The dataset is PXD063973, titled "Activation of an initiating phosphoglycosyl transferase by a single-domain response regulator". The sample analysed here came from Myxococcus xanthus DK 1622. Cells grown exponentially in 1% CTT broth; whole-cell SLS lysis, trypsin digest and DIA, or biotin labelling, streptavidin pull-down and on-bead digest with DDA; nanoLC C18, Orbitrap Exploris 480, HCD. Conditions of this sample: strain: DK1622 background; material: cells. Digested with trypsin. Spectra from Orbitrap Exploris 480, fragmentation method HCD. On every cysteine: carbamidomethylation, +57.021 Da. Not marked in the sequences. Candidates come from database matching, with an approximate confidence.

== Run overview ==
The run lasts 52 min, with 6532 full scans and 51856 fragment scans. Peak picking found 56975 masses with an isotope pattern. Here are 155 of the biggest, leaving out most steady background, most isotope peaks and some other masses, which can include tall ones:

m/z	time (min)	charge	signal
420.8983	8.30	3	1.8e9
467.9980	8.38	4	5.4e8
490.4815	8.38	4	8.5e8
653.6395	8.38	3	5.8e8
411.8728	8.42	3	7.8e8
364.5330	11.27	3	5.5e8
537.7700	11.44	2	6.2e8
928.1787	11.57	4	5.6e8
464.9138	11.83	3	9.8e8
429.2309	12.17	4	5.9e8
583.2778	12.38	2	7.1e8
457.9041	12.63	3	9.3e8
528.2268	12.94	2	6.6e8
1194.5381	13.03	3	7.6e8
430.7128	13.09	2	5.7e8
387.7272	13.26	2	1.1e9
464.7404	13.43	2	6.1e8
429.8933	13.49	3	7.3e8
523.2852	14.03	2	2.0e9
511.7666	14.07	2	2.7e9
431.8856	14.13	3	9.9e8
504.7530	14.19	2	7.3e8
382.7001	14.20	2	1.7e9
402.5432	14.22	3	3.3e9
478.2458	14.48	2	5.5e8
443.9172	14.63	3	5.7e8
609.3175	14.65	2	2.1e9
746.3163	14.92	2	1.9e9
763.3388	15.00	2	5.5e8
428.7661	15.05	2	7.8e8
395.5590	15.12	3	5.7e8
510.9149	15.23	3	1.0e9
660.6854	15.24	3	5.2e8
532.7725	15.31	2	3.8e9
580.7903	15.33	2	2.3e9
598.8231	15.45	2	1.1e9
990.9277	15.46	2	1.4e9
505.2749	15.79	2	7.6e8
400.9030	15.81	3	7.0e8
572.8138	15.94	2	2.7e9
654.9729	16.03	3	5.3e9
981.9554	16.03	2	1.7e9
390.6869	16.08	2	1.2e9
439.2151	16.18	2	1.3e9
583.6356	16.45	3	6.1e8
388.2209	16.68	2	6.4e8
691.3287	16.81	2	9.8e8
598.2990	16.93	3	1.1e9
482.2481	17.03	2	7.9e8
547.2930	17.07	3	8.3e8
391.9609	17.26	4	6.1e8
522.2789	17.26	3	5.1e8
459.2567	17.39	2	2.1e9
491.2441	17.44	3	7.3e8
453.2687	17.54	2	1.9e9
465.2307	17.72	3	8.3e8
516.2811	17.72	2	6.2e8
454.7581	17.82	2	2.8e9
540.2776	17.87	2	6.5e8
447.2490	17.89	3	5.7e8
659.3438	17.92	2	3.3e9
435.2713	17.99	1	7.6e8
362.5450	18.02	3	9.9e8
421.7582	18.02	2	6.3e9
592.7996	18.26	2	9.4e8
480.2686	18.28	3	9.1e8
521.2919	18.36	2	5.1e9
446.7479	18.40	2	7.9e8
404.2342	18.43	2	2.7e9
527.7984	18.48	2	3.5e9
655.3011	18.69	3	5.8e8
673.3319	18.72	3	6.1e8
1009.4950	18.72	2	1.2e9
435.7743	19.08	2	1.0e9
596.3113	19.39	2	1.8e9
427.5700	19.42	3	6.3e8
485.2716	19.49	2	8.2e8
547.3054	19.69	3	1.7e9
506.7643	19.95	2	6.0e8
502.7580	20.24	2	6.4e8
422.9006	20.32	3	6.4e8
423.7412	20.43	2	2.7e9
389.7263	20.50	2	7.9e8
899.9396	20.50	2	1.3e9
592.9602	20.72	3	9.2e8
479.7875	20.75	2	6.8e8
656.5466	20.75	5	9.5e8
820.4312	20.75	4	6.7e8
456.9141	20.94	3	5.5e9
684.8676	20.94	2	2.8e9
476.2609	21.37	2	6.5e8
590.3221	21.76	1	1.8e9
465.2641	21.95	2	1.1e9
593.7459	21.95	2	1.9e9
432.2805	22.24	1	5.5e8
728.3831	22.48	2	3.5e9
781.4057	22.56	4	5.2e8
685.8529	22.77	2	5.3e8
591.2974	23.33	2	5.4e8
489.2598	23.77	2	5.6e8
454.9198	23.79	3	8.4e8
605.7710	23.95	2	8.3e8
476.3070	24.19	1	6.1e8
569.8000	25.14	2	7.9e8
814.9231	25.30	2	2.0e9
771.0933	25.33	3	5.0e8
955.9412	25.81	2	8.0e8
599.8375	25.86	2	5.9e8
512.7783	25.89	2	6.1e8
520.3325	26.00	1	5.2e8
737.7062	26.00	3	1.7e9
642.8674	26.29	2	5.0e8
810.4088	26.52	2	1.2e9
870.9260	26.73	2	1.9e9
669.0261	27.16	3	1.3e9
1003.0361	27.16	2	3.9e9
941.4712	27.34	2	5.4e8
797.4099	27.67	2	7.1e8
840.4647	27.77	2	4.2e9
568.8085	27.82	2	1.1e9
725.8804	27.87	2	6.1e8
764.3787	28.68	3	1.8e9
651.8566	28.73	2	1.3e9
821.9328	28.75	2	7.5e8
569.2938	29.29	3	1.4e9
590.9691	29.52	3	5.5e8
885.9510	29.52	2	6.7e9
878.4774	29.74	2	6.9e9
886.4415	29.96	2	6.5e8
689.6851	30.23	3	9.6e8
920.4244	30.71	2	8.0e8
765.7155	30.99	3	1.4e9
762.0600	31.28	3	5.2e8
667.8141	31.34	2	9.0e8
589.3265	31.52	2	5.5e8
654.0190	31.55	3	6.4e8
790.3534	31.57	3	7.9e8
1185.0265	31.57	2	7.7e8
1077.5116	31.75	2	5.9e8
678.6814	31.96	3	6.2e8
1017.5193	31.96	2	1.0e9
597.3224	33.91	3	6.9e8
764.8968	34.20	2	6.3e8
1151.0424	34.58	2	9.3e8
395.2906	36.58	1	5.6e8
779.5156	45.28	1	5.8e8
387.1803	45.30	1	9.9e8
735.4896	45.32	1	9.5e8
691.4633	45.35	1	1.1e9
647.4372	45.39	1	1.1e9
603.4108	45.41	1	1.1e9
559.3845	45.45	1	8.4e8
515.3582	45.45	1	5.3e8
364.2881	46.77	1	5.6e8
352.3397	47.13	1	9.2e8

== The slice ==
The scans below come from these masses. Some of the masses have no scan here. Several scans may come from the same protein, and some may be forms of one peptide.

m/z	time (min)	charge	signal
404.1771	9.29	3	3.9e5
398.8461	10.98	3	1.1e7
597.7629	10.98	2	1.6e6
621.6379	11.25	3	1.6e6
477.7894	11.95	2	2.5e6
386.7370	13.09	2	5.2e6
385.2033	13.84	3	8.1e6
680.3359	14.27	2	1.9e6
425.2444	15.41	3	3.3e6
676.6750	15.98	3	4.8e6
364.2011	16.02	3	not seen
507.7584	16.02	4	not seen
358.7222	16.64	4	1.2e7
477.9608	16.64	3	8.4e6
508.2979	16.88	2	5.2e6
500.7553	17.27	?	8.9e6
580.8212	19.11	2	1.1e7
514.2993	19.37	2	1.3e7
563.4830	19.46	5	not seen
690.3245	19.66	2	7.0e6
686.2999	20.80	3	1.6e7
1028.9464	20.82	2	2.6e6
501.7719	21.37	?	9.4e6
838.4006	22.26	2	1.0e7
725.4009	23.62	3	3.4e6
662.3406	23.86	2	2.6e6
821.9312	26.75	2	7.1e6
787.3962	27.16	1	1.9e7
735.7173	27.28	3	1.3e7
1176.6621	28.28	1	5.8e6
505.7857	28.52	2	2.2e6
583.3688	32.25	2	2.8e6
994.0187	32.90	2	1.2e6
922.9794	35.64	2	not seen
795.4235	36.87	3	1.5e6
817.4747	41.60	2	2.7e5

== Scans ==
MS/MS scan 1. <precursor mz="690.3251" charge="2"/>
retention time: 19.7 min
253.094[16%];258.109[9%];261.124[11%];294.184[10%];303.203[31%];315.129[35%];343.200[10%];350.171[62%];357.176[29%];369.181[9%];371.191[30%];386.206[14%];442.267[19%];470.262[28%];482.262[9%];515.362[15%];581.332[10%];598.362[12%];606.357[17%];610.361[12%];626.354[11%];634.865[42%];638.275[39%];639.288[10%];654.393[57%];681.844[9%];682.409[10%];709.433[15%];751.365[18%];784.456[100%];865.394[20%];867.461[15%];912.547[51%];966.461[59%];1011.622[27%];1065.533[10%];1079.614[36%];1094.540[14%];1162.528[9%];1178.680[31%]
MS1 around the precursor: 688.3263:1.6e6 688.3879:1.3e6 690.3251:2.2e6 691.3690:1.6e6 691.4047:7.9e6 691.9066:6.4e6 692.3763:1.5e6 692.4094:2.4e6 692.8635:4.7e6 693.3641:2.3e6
Peptide matches:
1) AGADVTNIGDGDFK (0.90)
From: Thioredoxin (trx, Q1D902)
Marked peaks:
294.184 y2
638.275 y6
751.365 y7
865.394 y8
966.461 y9
1065.533 y10
315.129 b4
1162.528 y11-H2O
386.206 int(TNIG)

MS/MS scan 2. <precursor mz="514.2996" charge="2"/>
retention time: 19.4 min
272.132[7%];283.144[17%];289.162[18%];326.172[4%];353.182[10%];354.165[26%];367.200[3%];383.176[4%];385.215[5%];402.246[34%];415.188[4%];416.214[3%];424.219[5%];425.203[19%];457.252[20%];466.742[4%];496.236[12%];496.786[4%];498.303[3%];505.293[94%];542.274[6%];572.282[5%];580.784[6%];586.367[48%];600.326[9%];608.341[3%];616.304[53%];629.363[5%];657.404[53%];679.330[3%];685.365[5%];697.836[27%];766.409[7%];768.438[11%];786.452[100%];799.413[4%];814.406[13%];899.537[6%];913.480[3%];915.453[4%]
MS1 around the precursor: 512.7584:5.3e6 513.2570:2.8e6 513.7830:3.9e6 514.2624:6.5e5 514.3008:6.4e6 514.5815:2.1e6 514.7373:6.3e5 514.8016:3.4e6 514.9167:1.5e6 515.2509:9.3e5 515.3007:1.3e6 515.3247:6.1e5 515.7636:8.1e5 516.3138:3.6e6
Peptide matches:
1) QIEAALINR (0.99)
From: RNA polymerase sigma factor (BHS09_29345, A0AAE6KUS7)
Marked peaks:
289.162 y2
402.246 y3
586.367 y5
657.404 y6
786.452 y7
899.537 y8
498.303 y4-NH3
768.438 y7-H2O
353.182 b3-H2O
354.165 b3-NH3
424.219 b4-H2O
425.203 b4-NH3
496.236 b5-NH3
608.341 b6-H2O
505.293 precursor-H2O(2+)

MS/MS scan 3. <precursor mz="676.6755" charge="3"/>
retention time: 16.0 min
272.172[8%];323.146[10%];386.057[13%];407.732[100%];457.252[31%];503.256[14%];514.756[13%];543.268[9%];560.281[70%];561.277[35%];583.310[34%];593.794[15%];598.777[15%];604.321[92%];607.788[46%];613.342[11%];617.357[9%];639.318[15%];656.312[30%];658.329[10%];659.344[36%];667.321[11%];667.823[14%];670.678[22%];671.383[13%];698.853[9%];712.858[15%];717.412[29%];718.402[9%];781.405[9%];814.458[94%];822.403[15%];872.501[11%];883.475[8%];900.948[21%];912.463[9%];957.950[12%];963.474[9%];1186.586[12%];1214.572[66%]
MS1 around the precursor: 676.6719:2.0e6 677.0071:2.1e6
Peptide matches:
1) LNEKREEEGEPLFANPR (0.99)
From: DNA ligase (ligA, Q1D0P7)
Marked peaks:
272.172 y2
457.252 y4
604.321 y5
717.412 y6
814.458 y7
407.732 y7(2+)
900.948 y15(2+)
514.756 b8(2+)
543.268 b9(2+)
1214.572 b10
607.788 b10(2+)
656.312 b11(2+)
712.858 b12(2+)
598.777 b10-H2O(2+)
670.678 precursor-H2O(3+)

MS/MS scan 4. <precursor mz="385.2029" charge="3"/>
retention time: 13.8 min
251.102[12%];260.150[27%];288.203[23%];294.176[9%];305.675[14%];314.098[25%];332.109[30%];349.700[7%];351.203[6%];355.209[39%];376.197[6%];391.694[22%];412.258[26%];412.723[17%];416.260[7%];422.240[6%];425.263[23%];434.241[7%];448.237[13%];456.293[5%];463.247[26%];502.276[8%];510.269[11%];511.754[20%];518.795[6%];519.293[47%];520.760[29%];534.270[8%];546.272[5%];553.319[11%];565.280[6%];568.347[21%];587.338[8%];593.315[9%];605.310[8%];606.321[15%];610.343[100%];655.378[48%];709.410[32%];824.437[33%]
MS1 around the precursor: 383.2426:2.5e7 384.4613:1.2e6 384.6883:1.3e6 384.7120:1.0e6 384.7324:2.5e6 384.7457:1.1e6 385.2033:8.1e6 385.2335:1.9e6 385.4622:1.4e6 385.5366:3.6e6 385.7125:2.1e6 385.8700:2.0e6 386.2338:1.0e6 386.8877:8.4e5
Peptide matches:
1) IDTDVGQHLR (0.99)
From: histidine kinase (MXAN_4432, Q1D420)
Marked peaks:
288.203 y2
425.263 y3
553.319 y4
610.343 y5
305.675 y5(2+)
709.410 y6
355.209 y6(2+)
824.437 y7
412.723 y7(2+)
463.247 y8(2+)
520.760 y9(2+)
593.315 y5-NH3
511.754 y9-H2O(2+)
314.098 int(DTD-H2O)
332.109 int(DTD)

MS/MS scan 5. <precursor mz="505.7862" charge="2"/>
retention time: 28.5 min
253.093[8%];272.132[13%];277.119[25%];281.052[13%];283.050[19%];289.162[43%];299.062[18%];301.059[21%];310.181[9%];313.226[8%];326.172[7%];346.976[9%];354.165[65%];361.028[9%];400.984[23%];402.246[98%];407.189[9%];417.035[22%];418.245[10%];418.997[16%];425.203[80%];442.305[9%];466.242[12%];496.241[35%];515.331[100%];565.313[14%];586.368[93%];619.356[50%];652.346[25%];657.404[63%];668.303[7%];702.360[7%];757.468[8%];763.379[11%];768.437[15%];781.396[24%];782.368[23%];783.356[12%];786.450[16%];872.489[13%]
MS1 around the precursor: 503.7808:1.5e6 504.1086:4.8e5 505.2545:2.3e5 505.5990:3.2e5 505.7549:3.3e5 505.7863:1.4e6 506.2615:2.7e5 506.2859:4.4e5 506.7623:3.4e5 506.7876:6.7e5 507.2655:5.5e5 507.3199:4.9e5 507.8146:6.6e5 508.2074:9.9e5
Compared with scan 2, the neutral mass is about 17.03 Da lighter. The peaks in common include scan 2's y2, y3, y5, y6 and y7.
Peptide matches:
1) (pyro)-QIEAALINR (0.99)
From: RNA polymerase sigma factor (BHS09_29345, A0AAE6KUS7)
Marked peaks:
289.162 y2
402.246 y3
515.331 y4
586.368 y5
657.404 y6
786.450 y7
354.165 b3
425.203 b4
496.241 b5
768.437 y7-H2O
407.189 b4-H2O
326.172 a3

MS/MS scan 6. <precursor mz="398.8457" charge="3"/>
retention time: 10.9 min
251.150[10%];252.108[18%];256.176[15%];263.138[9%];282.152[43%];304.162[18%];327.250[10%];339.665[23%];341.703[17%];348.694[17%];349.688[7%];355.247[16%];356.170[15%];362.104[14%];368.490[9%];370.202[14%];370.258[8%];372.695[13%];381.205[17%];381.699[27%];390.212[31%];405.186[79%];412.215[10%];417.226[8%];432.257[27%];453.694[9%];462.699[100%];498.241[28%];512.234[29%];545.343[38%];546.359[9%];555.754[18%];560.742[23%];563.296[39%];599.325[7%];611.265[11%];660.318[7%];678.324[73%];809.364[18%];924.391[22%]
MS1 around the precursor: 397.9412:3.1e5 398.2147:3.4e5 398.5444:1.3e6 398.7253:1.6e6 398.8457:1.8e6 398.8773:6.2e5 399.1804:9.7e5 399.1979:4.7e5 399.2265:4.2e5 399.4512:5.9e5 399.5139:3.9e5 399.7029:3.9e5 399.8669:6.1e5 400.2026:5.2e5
Peptide matches:
1) GNVDMDMKER (0.99)
From: Bactofilin BacO (bacO, Q1D3H1)
Marked peaks:
304.162 y2
432.257 y3
563.296 y4
282.152 y4(2+)
678.324 y5
339.665 y5(2+)
809.364 y6
405.186 y6(2+)
924.391 y7
462.699 y7(2+)
512.234 y8(2+)
660.318 y5-H2O
453.694 y7-H2O(2+)
560.742 y9-NH3(2+)
362.104 int(DMD)

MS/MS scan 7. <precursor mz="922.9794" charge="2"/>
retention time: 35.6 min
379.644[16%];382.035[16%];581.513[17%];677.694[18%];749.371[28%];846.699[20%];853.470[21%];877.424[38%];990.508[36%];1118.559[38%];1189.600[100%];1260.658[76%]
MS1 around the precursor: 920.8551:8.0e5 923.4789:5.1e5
Peptide matches:
1) AALDTLAAQLQSMEAVGR (0.90)
From: histidine kinase (MXAN_4432, Q1D420)
Marked peaks:
749.371 y7
877.424 y8
990.508 y9
1118.559 y10
1189.600 y11
1260.658 y12

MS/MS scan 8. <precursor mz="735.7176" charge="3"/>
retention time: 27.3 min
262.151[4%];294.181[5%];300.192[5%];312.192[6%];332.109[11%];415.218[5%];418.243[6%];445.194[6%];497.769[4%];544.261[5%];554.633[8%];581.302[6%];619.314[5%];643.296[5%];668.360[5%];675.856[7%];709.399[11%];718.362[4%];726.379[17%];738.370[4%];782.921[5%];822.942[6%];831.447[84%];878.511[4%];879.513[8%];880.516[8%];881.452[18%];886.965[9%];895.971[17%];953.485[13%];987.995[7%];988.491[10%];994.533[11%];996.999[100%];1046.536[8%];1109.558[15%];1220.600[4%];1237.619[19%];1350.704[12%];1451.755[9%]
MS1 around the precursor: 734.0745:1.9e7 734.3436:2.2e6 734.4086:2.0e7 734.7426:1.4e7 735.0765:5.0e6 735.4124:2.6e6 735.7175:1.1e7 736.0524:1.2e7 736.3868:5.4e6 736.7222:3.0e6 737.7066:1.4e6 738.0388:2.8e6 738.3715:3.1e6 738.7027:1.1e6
Peptide matches:
1) LVSDEPLTLQDIGDKYGVSR (0.99)
From: RNA polymerase sigma factor (BHS09_29345, A0AAE6KUS7)
Marked peaks:
262.151 y2
418.243 y4
581.302 y5
709.399 y6
881.452 y8
994.533 y9
497.769 y9(2+)
1109.558 y10
1237.619 y11
619.314 y11(2+)
1350.704 y12
675.856 y12(2+)
1451.755 y13
726.379 y13(2+)
782.921 y14(2+)
831.447 y15(2+)
895.971 y16(2+)
953.485 y17(2+)
996.999 y18(2+)
1046.536 y19(2+)
300.192 b3
415.218 b4
544.261 b5
1220.600 y11-NH3
822.942 y15-NH3(2+)
886.965 y16-H2O(2+)
987.995 y18-H2O(2+)
988.491 y18-NH3(2+)
294.181 int(PLT-H2O)
312.192 int(PLT)
332.109 int(SDE)
668.360 int(PLTLQD)

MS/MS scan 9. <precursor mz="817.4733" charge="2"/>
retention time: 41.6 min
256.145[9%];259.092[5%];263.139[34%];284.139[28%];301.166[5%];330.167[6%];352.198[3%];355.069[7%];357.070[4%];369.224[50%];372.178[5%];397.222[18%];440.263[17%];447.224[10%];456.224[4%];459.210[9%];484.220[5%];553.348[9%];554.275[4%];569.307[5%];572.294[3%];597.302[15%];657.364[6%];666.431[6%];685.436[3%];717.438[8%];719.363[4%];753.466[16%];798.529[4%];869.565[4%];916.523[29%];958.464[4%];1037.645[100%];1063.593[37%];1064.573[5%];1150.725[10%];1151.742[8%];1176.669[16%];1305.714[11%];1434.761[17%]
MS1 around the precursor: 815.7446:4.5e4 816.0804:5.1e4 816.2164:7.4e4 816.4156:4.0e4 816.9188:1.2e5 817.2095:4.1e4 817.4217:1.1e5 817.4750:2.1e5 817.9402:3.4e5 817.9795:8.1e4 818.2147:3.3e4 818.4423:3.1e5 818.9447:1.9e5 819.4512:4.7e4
Peptide matches:
1) AEPWLPAALAVQLVR (0.90)
From: Sigma-54 dependent transcriptional regulator, Fis family (MXAN_5048, Q1D2C0)
Marked peaks:
685.436 y6
798.529 y7
869.565 y8
1037.645 y10
1150.725 y11
717.438 y13(2+)
484.220 b4
597.302 b5
456.224 a4
569.307 a5
397.222 int(PWL)
Likely interfering peptide: TVEELFYSLLAPPR [z=2] - b3 330.167, y3 369.224, y4 440.263, b4 459.210, y5 553.348, b5 572.294, y6 666.431, b6 719.363, y7 753.466, y8 916.523, y9 1063.593, y11 1305.714, y12 1434.761

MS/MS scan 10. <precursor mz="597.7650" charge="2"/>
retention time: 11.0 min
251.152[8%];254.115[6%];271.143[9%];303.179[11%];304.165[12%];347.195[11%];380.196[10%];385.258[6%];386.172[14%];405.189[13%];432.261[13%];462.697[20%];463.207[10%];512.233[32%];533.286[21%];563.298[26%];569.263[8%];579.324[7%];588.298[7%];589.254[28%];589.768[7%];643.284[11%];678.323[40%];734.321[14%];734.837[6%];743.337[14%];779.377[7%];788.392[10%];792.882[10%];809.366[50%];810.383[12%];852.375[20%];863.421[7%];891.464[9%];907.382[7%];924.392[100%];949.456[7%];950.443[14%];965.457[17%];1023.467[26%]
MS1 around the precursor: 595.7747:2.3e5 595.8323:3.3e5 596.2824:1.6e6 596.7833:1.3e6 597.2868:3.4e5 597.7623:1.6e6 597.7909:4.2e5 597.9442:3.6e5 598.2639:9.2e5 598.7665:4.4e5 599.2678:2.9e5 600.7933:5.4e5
Same neutral mass as scan 6, in a different charge state and at about the same time. Shared peaks include that scan's y3, y4, y5, y6, y6(2+), y7, y7(2+) and y8(2+).
Peptide matches:
1) GNVDMDMKER (0.99)
From: Bactofilin BacO (bacO, Q1D3H1)
Marked peaks:
304.165 y2
432.261 y3
563.298 y4
678.323 y5
809.366 y6
405.189 y6(2+)
924.392 y7
462.697 y7(2+)
1023.467 y8
512.233 y8(2+)
569.263 y9(2+)
271.143 b3
386.172 b4
907.382 y7-NH3
254.115 b3-NH3
589.254 precursor-NH3(2+)

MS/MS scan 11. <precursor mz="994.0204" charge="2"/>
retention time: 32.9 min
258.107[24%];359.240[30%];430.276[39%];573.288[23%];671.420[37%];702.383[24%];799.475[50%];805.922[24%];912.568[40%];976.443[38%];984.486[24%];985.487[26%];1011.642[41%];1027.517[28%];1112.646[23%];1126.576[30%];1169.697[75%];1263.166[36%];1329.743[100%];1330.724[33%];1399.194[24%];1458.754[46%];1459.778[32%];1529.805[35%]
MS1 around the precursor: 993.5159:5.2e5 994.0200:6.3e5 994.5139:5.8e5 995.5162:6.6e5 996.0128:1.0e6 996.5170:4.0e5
Peptide matches:
1) ALESGAECGTVLQQLAAIR (0.99)
From: Metal/formaldehyde-sensitive transcriptional repressor (MXAN_7095, Q1CWL5)
Marked peaks:
359.240 y3
430.276 y4
671.420 y6
799.475 y7
912.568 y8
1011.642 y9
1169.697 y11
1329.743 y12
1458.754 y13
1529.805 y14
258.107 int(GAE)

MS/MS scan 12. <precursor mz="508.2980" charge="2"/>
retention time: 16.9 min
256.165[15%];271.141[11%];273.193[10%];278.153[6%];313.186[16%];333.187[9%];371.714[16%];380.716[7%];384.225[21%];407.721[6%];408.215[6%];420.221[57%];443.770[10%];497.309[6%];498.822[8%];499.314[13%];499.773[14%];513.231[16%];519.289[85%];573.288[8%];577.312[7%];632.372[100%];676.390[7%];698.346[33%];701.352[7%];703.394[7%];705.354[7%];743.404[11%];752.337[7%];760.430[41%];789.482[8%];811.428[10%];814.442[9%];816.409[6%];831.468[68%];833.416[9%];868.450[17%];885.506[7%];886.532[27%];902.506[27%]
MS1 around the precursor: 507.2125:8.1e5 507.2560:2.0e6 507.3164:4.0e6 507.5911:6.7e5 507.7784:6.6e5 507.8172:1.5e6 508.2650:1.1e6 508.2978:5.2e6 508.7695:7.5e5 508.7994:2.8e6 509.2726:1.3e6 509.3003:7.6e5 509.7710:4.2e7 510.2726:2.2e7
Peptide matches:
1) LAAQLVSTGR (0.99)
From: DNA ligase (ligA, Q1D0P7)
Marked peaks:
333.187 y3
420.221 y4
519.289 y5
632.372 y6
760.430 y7
380.716 y7(2+)
831.468 y8
902.506 y9
256.165 b3
384.225 b4
497.309 b5
743.404 y7-NH3
371.714 y7-H2O(2+)
814.442 y8-NH3
407.721 y8-NH3(2+)
271.141 int(AAQ)
313.186 int(AQL)

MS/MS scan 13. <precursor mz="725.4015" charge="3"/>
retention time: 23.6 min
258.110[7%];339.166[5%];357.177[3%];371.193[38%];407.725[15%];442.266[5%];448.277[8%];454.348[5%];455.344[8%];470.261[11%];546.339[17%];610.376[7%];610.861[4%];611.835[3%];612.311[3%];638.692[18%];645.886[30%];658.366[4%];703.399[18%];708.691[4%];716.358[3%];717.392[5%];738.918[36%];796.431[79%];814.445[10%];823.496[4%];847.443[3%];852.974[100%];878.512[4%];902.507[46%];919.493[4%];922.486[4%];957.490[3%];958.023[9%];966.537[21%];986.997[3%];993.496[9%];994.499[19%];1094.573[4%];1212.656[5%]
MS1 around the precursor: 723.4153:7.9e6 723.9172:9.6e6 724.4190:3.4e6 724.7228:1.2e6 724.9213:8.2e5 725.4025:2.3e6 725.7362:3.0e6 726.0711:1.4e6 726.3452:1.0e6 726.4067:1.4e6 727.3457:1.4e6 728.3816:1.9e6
Peptide matches:
1) LEQVLDADAQPVPGRPLTVR (0.99)
From: Sigma-54 dependent transcriptional regulator, Fis family (MXAN_5048, Q1D2C0)
Marked peaks:
448.277 y8(2+)
546.339 y10(2+)
645.886 y12(2+)
703.399 y13(2+)
738.918 y14(2+)
796.431 y15(2+)
852.974 y16(2+)
902.507 y17(2+)
966.537 y18(2+)
371.193 b3
470.261 b4
958.023 y18-NH3(2+)
442.266 a4
258.110 int(EQ)
339.166 int(EQV-H2O)
357.177 int(EQV)

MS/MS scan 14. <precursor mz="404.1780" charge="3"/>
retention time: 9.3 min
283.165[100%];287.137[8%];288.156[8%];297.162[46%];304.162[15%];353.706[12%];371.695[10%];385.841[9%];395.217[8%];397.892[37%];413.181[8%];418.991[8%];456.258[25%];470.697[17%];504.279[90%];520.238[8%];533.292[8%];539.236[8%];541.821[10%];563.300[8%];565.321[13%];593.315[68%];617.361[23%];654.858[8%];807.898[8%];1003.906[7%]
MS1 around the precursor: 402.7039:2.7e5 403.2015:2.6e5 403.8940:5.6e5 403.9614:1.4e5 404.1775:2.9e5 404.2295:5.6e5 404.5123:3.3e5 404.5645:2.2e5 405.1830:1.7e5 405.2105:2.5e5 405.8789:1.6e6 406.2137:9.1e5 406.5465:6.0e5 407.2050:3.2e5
Relative to scan 10, the neutral mass is about 16.00 Da heavier. Shared peaks include scan 10's y2 and y4. Shifted by that mass, divided by the ion's charge: that scan's y6(2+) to 413.181, y7(2+) to 470.697, y8(2+) to 520.238.
Peptide matches:
1) GNVDM(ox)DMKER (0.85)
2) GNVDMDM(ox)KER (0.05)
From: Bactofilin BacO (bacO, Q1D3H1)
Marked peaks under the best match:
304.162 y2
563.300 y4
413.181 y6(2+)
470.697 y7(2+)
520.238 y8(2+)
287.137 y2-NH3
Likely interfering peptide: LRGEHLTVER [z=3] - b4 456.258, y4 504.279, b5 593.315, y5 617.361

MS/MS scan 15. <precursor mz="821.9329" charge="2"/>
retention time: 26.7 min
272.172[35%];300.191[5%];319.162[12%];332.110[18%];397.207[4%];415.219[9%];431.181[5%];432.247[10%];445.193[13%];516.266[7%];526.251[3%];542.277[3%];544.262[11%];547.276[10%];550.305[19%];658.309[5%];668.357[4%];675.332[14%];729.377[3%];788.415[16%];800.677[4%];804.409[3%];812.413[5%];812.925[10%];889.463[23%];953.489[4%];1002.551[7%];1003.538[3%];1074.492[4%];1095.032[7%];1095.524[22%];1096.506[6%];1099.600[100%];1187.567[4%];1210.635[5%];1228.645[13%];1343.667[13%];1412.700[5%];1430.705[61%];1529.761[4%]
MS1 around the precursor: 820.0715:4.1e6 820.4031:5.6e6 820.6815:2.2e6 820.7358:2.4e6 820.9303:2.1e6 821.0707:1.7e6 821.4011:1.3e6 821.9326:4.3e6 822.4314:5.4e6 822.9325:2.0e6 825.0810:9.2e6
Compared with scan 8, this peptide measures about 562.28 Da lighter. The peaks in common include that scan's b3, b4 and b5. Shifted by that mass: that scan's y9 to 432.247 (y4 here), y10 to 547.276 (y5 here), y11 to 675.332 (y6 here), y12 to 788.415 (y7 here), y13 to 889.463 (y8 here).
Peptide matches:
1) LVSDEPLTLQDIGDK (0.99)
From: RNA polymerase sigma factor (BHS09_29345, A0AAE6KUS7)
Marked peaks:
319.162 y3
432.247 y4
547.276 y5
675.332 y6
788.415 y7
889.463 y8
1002.551 y9
1099.600 y10
550.305 y10(2+)
1228.645 y11
1343.667 y12
1430.705 y13
1529.761 y14
300.191 b3
415.219 b4
544.262 b5
658.309 y6-NH3
1210.635 y11-H2O
1412.700 y13-H2O
397.207 b4-H2O
526.251 b5-H2O
516.266 a5
812.925 precursor-H2O(2+)
332.110 int(SDE)
431.181 int(VSDE)
668.357 int(PLTLQD)

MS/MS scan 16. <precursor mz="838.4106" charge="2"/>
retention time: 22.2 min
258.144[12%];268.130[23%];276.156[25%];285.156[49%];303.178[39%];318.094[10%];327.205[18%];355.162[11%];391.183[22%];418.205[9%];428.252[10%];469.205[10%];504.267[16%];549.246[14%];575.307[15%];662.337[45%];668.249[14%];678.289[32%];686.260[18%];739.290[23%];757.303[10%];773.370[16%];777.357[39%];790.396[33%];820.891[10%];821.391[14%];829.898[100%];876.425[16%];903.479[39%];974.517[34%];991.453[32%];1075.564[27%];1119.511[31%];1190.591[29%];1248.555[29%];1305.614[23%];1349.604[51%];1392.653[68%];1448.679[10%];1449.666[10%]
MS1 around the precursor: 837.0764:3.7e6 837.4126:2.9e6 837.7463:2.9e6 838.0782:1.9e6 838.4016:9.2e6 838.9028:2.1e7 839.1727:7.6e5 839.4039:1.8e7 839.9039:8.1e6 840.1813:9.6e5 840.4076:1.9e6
Peptide matches:
1) LNVTEQDVVEMDQR (0.90)
From: RNA polymerase sigma factor (BHS09_29345, A0AAE6KUS7)
Marked peaks:
303.178 y2
418.205 y3
549.246 y4
678.289 y5
777.357 y6
876.425 y7
991.453 y8
1119.511 y9
1248.555 y10
1349.604 y11
1448.679 y12
327.205 b3
428.252 b4

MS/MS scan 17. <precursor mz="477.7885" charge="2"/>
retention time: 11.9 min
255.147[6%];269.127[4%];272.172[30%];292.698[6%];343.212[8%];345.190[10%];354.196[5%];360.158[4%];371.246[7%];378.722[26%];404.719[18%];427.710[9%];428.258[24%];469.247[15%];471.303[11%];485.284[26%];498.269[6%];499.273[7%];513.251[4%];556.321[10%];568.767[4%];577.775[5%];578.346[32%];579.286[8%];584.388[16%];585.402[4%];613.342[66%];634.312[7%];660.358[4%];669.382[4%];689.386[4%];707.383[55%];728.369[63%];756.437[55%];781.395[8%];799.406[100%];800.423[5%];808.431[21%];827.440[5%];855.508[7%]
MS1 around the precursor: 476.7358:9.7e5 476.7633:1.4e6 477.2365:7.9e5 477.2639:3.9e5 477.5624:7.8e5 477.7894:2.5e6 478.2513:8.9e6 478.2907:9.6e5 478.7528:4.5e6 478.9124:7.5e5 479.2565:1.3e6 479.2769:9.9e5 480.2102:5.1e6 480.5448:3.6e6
Peptide matches:
1) VVGDIKAPR (0.99)
From: Bactofilin BacO (bacO, Q1D3H1)
Marked peaks:
272.172 y2
343.212 y3
471.303 y4
584.388 y5
292.698 y5(2+)
756.437 y7
378.722 y7(2+)
855.508 y8
428.258 y8(2+)
255.147 y2-NH3

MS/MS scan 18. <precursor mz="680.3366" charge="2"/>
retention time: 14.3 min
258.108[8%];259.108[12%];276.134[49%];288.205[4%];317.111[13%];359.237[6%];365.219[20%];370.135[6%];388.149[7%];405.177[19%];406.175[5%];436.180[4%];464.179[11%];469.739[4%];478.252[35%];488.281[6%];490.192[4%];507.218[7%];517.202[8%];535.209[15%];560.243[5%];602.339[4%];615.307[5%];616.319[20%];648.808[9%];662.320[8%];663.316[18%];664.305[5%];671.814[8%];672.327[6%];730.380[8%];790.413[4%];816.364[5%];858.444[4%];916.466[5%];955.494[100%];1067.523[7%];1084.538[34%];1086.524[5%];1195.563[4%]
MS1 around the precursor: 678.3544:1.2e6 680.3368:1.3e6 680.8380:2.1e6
Peptide matches:
1) FQEPQNQEAIR (0.99)
From: DNA ligase (ligA, Q1D0P7)
Marked peaks:
288.205 y2
359.237 y3
488.281 y4
730.380 y6
858.444 y7
955.494 y8
478.252 y8(2+)
1084.538 y9
276.134 b2
405.177 b3
469.739 y8-NH3(2+)
1067.523 y9-NH3
1195.563 y10-NH3
259.108 b2-NH3
388.149 b3-NH3
258.108 int(QE)

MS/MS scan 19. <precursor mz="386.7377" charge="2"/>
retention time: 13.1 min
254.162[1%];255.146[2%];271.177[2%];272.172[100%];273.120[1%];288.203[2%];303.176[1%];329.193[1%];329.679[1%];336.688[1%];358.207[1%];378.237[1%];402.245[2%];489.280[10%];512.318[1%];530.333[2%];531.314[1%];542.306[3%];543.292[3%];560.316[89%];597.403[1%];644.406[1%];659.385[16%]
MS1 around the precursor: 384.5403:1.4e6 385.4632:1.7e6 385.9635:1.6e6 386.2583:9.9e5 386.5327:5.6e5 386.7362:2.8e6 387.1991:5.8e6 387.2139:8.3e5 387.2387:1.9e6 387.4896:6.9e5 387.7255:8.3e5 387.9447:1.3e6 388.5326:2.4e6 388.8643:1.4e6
Peptide matches:
1) LVASNLR (0.95)
From: RNA polymerase sigma factor (BHS09_29345, A0AAE6KUS7)
Marked peaks:
288.203 y2
402.245 y3
489.280 y4
560.316 y5
659.385 y6
271.177 y2-NH3
542.306 y5-H2O
543.292 y5-NH3
273.120 int(ASN)

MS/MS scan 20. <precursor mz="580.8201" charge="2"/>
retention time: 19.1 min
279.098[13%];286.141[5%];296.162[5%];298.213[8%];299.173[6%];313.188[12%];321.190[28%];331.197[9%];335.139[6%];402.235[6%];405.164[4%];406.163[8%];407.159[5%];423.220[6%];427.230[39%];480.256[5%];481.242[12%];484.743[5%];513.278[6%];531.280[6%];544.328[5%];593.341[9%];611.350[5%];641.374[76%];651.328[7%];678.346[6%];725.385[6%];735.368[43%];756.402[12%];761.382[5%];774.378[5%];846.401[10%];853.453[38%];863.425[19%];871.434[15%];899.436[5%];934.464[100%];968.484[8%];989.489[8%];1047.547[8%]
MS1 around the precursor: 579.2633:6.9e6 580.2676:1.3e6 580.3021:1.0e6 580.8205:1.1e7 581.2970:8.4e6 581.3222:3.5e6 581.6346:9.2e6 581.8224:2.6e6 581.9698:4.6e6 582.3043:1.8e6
Peptide matches:
1) LIAQGFEASPK (0.99)
From: RNA polymerase sigma factor (BHS09_29345, A0AAE6KUS7)
Marked peaks:
331.197 y3
402.235 y4
531.280 y5
678.346 y6
735.368 y7
863.425 y8
934.464 y9
1047.547 y10
298.213 b3
313.188 y3-H2O
846.401 y8-NH3
Likely interfering peptide: QALQGLYDPDPSRPGK [z=3] - b6 611.350, y6 641.374, y7 756.402, y8 853.453, y9 968.484

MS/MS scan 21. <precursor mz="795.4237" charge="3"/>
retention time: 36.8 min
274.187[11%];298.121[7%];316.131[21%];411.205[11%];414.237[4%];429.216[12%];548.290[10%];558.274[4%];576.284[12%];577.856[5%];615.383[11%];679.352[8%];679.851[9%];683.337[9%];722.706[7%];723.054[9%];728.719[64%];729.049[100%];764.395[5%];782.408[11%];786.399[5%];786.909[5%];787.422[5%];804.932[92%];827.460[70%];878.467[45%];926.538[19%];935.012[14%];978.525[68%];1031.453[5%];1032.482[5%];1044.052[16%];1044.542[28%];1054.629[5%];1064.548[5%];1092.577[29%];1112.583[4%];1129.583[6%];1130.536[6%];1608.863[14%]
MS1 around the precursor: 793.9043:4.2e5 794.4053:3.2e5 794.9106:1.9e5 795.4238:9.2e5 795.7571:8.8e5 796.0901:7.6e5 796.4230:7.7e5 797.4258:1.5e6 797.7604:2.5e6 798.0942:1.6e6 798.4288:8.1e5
Peptide matches:
1) SLPMSLFPQDDVKVPDVLEVR (0.99)
From: DNA ligase (ligA, Q1D0P7)
Marked peaks:
274.187 y2
615.383 y5
827.460 y7
414.237 y7(2+)
926.538 y8
1054.629 y9
1608.863 y14
804.932 y14(2+)
878.467 y15(2+)
935.012 y16(2+)
978.525 y17(2+)
1044.052 y18(2+)
1092.577 y19(2+)
728.719 y19(3+)
429.216 b4
411.205 b4-H2O
298.121 int(PMS-H2O)
316.131 int(PMS)
576.284 int(PMSLF)
683.337 int(PQDDVK)
729.049 y19(3+) 13C

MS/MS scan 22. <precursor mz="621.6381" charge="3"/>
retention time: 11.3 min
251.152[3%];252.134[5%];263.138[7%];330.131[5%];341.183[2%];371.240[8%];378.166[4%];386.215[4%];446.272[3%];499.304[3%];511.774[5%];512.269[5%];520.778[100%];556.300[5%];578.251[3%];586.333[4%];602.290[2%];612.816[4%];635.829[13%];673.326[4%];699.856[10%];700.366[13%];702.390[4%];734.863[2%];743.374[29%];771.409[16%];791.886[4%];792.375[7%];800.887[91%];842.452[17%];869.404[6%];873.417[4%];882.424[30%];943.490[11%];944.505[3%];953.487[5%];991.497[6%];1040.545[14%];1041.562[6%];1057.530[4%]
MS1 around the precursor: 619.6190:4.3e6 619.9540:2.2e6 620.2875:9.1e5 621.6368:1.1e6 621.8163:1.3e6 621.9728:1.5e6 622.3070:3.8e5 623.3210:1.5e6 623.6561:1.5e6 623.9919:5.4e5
Peptide matches:
1) VYDSQGRPEEGAQAVTR (0.99)
From: Receptor family ligand-binding protein (MXAN_1151, Q1DD62)
Marked peaks:
446.272 y4
702.390 y7
1057.530 y10
635.829 y12(2+)
699.856 y13(2+)
743.374 y14(2+)
800.887 y15(2+)
882.424 y16(2+)
263.138 b2
378.166 b3
734.863 y14-NH3(2+)
791.886 y15-H2O(2+)
792.375 y15-NH3(2+)
873.417 y16-H2O(2+)
Likely interfering peptide: AEEIQATDPNR [z=2] - b3 330.131, y3 386.215, y5 602.290, y6 673.326

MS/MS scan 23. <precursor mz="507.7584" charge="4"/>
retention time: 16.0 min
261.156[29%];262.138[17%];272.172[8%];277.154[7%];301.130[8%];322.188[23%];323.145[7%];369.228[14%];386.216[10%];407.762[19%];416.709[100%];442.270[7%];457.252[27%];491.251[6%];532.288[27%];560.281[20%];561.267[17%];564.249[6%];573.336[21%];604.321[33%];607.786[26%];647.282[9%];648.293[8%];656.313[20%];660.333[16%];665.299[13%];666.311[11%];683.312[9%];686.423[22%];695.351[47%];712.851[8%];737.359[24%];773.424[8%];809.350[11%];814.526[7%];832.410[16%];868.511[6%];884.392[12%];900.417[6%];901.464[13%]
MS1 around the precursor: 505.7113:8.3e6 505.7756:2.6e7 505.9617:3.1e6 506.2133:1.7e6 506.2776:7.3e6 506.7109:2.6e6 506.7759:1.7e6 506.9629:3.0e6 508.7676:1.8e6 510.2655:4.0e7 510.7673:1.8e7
The same neutral mass as scan 3, at another charge and at about the same time. Recurring here: scan 3's b10(2+), b11(2+), b12(2+), y2, y4 and y5.
Peptide matches:
1) LNEKREEEGEPLFANPR (0.90)
From: DNA ligase (ligA, Q1D0P7)
Marked peaks:
272.172 y2
386.216 y3
457.252 y4
604.321 y5
607.786 b10(2+)
656.313 b11(2+)
712.851 b12(2+)

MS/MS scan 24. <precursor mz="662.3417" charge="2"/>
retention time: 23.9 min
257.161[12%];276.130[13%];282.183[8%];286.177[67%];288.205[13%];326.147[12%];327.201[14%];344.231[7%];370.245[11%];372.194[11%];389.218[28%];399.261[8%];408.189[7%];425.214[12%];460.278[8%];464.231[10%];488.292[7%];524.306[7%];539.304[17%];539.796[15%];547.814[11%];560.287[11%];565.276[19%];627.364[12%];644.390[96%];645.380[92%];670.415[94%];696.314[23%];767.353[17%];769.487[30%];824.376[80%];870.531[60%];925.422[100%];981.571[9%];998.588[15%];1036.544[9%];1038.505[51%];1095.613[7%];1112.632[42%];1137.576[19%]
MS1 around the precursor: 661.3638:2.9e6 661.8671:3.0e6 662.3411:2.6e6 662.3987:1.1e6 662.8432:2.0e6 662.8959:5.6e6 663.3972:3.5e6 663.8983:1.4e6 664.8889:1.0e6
Peptide matches:
1) SVVLTGAMTGMTR (0.99)
From: DNA ligase (ligA, Q1D0P7)
Marked peaks:
464.231 y4
565.276 y5
696.314 y6
767.353 y7
824.376 y8
925.422 y9
1038.505 y10
1137.576 y11
286.177 b3
399.261 b4
560.287 y11-H2O(2+)
Likely interfering peptide: IVNQTVPLALEK [z=2] - b3 327.201, y4 460.278, y6 670.415, y7 769.487, y8 870.531, y9 998.588, y10 1112.632

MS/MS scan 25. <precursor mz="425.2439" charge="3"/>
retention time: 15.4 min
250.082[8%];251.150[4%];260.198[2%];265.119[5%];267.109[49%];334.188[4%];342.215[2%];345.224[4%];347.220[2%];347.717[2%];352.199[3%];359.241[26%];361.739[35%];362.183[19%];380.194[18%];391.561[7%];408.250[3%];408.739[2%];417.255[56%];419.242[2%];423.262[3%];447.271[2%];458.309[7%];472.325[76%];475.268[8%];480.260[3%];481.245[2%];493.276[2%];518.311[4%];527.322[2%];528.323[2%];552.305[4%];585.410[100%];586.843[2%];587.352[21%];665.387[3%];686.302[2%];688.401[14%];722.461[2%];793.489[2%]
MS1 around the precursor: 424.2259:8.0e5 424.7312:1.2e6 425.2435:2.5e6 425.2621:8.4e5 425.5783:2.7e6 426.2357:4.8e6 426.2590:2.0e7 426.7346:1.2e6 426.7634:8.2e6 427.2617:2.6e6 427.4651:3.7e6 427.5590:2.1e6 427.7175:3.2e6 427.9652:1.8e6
Peptide matches:
1) THIEKLEYLK (0.90)
From: DNA ligase (ligA, Q1D0P7)
Marked peaks:
260.198 y2
423.262 y3
552.305 y4
665.387 y5
793.489 y6
518.311 y8(2+)
586.843 y9(2+)
391.561 y9(3+)
352.199 b3
481.245 b4
334.188 b3-H2O
419.242 precursor-H2O(3+)

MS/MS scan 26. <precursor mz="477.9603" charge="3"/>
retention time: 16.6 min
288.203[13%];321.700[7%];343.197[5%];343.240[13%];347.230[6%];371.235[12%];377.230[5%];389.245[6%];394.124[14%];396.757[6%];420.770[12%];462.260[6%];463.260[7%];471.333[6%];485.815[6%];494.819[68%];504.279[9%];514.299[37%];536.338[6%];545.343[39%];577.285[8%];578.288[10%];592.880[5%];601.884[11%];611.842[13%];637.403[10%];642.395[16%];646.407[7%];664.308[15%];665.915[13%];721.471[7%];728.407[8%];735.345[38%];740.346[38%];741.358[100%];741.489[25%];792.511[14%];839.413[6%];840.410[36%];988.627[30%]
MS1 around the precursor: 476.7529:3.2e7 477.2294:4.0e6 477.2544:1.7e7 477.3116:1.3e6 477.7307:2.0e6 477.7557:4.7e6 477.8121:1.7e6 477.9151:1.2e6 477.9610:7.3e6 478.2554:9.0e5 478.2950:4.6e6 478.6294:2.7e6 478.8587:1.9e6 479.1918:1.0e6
Peptide matches:
1) TGALTPVAHLKPVK (0.99)
From: DNA ligase (ligA, Q1D0P7)
Marked peaks:
471.333 y4
721.471 y6
792.511 y7
396.757 y7(2+)
988.627 y9
494.819 y9(2+)
545.343 y10(2+)
601.884 y11(2+)
637.403 y12(2+)
665.915 y13(2+)
343.197 b4
536.338 y10-H2O(2+)
592.880 y11-H2O(2+)
646.407 int(PVAHLK)

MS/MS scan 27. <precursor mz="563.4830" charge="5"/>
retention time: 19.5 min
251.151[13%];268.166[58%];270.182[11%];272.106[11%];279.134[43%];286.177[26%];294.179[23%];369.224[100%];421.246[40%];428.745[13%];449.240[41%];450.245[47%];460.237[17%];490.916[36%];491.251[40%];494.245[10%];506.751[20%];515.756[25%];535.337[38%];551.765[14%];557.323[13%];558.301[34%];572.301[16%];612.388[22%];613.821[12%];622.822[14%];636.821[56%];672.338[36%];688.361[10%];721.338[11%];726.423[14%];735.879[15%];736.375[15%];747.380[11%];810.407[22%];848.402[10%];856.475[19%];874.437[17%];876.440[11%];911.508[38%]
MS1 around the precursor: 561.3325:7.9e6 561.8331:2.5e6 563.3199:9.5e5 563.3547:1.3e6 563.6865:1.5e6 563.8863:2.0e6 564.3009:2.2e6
Peptide matches:
1) DAVAAHGAHVTLEAPEEPVHAQVDPPR (0.90)
From: histidine kinase (MXAN_4432, Q1D420)
Marked peaks:
369.224 y3
460.237 y8(2+)
558.301 y10(2+)
622.822 y11(2+)
490.916 y13(3+)
876.440 y25(3+)
515.756 b11(2+)
572.301 b12(2+)
636.821 b13(2+)
672.338 b14(2+)
613.821 y11-H2O(2+)
506.751 b11-H2O(2+)
491.251 y13(3+) 13C

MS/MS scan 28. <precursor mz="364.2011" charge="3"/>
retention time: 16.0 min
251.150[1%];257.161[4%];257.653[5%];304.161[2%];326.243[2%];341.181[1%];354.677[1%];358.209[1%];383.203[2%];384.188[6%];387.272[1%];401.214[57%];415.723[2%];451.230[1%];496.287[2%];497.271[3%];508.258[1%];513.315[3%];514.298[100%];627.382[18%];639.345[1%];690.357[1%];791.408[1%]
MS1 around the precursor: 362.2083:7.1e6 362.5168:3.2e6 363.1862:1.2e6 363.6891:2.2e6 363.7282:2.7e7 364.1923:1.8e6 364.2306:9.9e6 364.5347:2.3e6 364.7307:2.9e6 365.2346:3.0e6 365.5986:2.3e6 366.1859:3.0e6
Peptide matches:
1) FGSTLAPLER (0.45)
2) FGSTLALPER (0.10)
From: Glycosyl hydrolase, family 13 (MXAN_3694, Q1D642), if the peptide is right
Marked peaks under the best match:
304.161 y2
514.298 y4
257.653 y4(2+)
496.287 y4-H2O
497.271 y4-NH3

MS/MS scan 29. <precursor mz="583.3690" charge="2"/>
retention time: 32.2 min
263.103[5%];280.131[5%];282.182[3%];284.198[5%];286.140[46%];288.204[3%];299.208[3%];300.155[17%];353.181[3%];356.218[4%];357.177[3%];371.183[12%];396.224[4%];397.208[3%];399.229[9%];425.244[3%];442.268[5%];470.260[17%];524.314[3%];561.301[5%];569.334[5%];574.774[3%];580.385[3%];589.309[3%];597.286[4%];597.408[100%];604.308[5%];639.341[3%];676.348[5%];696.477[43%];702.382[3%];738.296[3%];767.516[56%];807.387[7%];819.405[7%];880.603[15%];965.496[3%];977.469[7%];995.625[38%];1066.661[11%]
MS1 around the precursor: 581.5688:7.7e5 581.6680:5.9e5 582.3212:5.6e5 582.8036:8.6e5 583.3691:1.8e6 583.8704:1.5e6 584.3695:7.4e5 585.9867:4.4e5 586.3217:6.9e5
Peptide matches:
1) VADLAVPVLIR (0.99)
From: Sigma-54 dependent transcriptional regulator, Fis family (MXAN_5048, Q1D2C0)
Marked peaks:
288.204 y2
597.408 y5
299.208 y5(2+)
696.477 y6
767.516 y7
880.603 y8
995.625 y9
1066.661 y10
286.140 b3
470.260 b5
569.334 b6
580.385 y5-NH3
442.268 a5
284.198 int(LAV)
300.155 int(ADL)

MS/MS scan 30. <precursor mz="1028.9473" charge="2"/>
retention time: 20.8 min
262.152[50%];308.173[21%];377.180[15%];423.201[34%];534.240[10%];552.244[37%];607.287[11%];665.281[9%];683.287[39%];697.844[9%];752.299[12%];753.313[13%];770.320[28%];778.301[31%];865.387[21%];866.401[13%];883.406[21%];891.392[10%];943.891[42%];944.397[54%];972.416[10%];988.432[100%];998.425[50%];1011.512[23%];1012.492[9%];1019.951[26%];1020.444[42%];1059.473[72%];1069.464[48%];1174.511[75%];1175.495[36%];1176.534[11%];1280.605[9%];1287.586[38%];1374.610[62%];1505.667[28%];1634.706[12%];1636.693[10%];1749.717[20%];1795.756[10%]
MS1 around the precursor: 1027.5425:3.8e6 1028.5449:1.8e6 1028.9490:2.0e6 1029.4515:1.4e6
Peptide matches:
1) LGHDEMSIDAPLGNDDDSR (0.99)
From: RNA polymerase sigma factor (BHS09_29345, A0AAE6KUS7)
Marked peaks:
262.152 y2
377.180 y3
778.301 y7
891.392 y8
988.432 y9
1059.473 y10
1174.511 y11
1287.586 y12
1374.610 y13
1505.667 y14
1634.706 y15
1749.717 y16
943.891 y17(2+)
972.416 y18(2+)
308.173 b3
423.201 b4
552.244 b5
683.287 b6
770.320 b7
883.406 b8
998.425 b9
1069.464 b10
1795.756 b17
534.240 b5-H2O
665.281 b6-H2O
752.299 b7-H2O
865.387 b8-H2O
1019.951 precursor-H2O(2+)
1020.444 precursor-NH3(2+)
944.397 y17(2+) 13C

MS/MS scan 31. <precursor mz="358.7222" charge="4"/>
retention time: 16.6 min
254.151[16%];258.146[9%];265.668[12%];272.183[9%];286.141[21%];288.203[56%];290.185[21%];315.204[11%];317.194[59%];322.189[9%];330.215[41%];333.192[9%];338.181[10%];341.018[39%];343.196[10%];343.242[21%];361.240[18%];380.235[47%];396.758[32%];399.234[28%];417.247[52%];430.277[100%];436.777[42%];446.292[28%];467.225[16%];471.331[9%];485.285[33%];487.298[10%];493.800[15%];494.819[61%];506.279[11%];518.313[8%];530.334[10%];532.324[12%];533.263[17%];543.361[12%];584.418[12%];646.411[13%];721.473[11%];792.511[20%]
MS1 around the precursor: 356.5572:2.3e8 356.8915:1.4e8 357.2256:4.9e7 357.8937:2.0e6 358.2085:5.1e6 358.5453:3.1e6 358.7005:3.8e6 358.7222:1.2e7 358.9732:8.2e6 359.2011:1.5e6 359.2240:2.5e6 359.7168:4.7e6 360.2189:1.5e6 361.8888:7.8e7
The same neutral mass as scan 26, in a different charge state and at about the same time. Recurring here: scan 26's b4, y4, y6, y7, y7(2+) and y9(2+).
Peptide matches:
1) TGALTPVAHLKPVK (0.99)
From: DNA ligase (ligA, Q1D0P7)
Marked peaks:
471.331 y4
584.418 y5
721.473 y6
361.240 y6(2+)
792.511 y7
396.758 y7(2+)
446.292 y8(2+)
494.819 y9(2+)
330.215 y9(3+)
343.196 b4
315.204 a4
322.189 int(AHL)
518.313 int(PVAHL)

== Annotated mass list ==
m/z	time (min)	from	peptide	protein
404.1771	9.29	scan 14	GNVDM(ox)DMKER (site uncertain)	bacO
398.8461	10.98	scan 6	GNVDMDMKER	bacO
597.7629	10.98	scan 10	GNVDMDMKER	bacO
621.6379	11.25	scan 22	VYDSQGRPEEGAQAVTR	Receptor family ligand-binding protein (Q1DD62)
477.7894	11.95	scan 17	VVGDIKAPR	bacO
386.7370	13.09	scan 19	LVASNLR	RNA polymerase sigma factor (A0AAE6KUS7)
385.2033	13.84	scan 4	IDTDVGQHLR	histidine kinase (Q1D420)
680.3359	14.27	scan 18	FQEPQNQEAIR	ligA
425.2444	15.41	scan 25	THIEKLEYLK	ligA
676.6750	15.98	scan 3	LNEKREEEGEPLFANPR	ligA
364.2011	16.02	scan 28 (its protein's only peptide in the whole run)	FGSTLAPLER (only a guess)	Glycosyl hydrolase, family 13 (Q1D642), if the peptide is right (rests on one peptide)
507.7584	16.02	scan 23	LNEKREEEGEPLFANPR	ligA
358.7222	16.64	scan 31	TGALTPVAHLKPVK	ligA
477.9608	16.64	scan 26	TGALTPVAHLKPVK	ligA
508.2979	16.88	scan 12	LAAQLVSTGR	ligA
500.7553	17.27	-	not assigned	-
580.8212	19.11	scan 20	LIAQGFEASPK	RNA polymerase sigma factor (A0AAE6KUS7)
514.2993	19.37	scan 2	QIEAALINR	RNA polymerase sigma factor (A0AAE6KUS7)
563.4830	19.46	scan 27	DAVAAHGAHVTLEAPEEPVHAQVDPPR	histidine kinase (Q1D420)
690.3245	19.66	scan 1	AGADVTNIGDGDFK	trx
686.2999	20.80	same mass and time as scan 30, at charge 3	LGHDEMSIDAPLGNDDDSR	RNA polymerase sigma factor (A0AAE6KUS7)
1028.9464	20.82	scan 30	LGHDEMSIDAPLGNDDDSR	RNA polymerase sigma factor (A0AAE6KUS7)
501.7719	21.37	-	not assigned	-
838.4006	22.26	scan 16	LNVTEQDVVEMDQR	RNA polymerase sigma factor (A0AAE6KUS7)
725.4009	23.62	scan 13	LEQVLDADAQPVPGRPLTVR	Sigma-54 dependent transcriptional regulator, Fis family (Q1D2C0)
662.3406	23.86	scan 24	SVVLTGAMTGMTR	ligA
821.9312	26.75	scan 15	LVSDEPLTLQDIGDK	RNA polymerase sigma factor (A0AAE6KUS7)
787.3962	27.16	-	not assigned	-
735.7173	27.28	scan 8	LVSDEPLTLQDIGDKYGVSR	RNA polymerase sigma factor (A0AAE6KUS7)
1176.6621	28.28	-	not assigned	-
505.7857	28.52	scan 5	(pyro)-QIEAALINR	RNA polymerase sigma factor (A0AAE6KUS7)
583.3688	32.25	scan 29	VADLAVPVLIR	Sigma-54 dependent transcriptional regulator, Fis family (Q1D2C0)
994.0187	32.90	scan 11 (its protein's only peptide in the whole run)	ALESGAECGTVLQQLAAIR	Metal/formaldehyde-sensitive transcriptional repressor (Q1CWL5) (rests on one peptide)
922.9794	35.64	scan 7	AALDTLAAQLQSMEAVGR	histidine kinase (Q1D420)
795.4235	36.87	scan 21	SLPMSLFPQDDVKVPDVLEVR	ligA
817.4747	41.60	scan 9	AEPWLPAALAVQLVR	Sigma-54 dependent transcriptional regulator, Fis family (Q1D2C0)

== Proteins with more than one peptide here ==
- Scans 2, 5, 8, 15, 16, 19, 20 and 30: 7 peptides of RNA polymerase sigma factor (BHS09_29345, A0AAE6KUS7). These scans cover residues 124-130, 217-227, 233-265, 316-335 and 340-348 of its 368 residues.
- Scans 3, 12, 18, 21, 23, 24, 25, 26 and 31: 7 peptides of DNA ligase (ligA, Q1D0P7). These scans cover residues 156-176, 189-205, 243-252, 338-351, 461-470, 567-577 and 601-613 of its 672 residues.
- Scans 4, 7 and 27: 3 peptides of histidine kinase (MXAN_4432, Q1D420). These scans cover residues 162-179 and 197-233 of its 331 residues.
- Scans 6, 10, 14 and 17: 2 peptides of Bactofilin BacO (bacO, Q1D3H1). These scans cover residues 98-106 and 117-126 of its 126 residues.
- Scans 9, 13 and 29: 3 peptides of Sigma-54 dependent transcriptional regulator, Fis family (MXAN_5048, Q1D2C0). These scans cover residues 167-177, 356-370 and 403-422 of its 529 residues.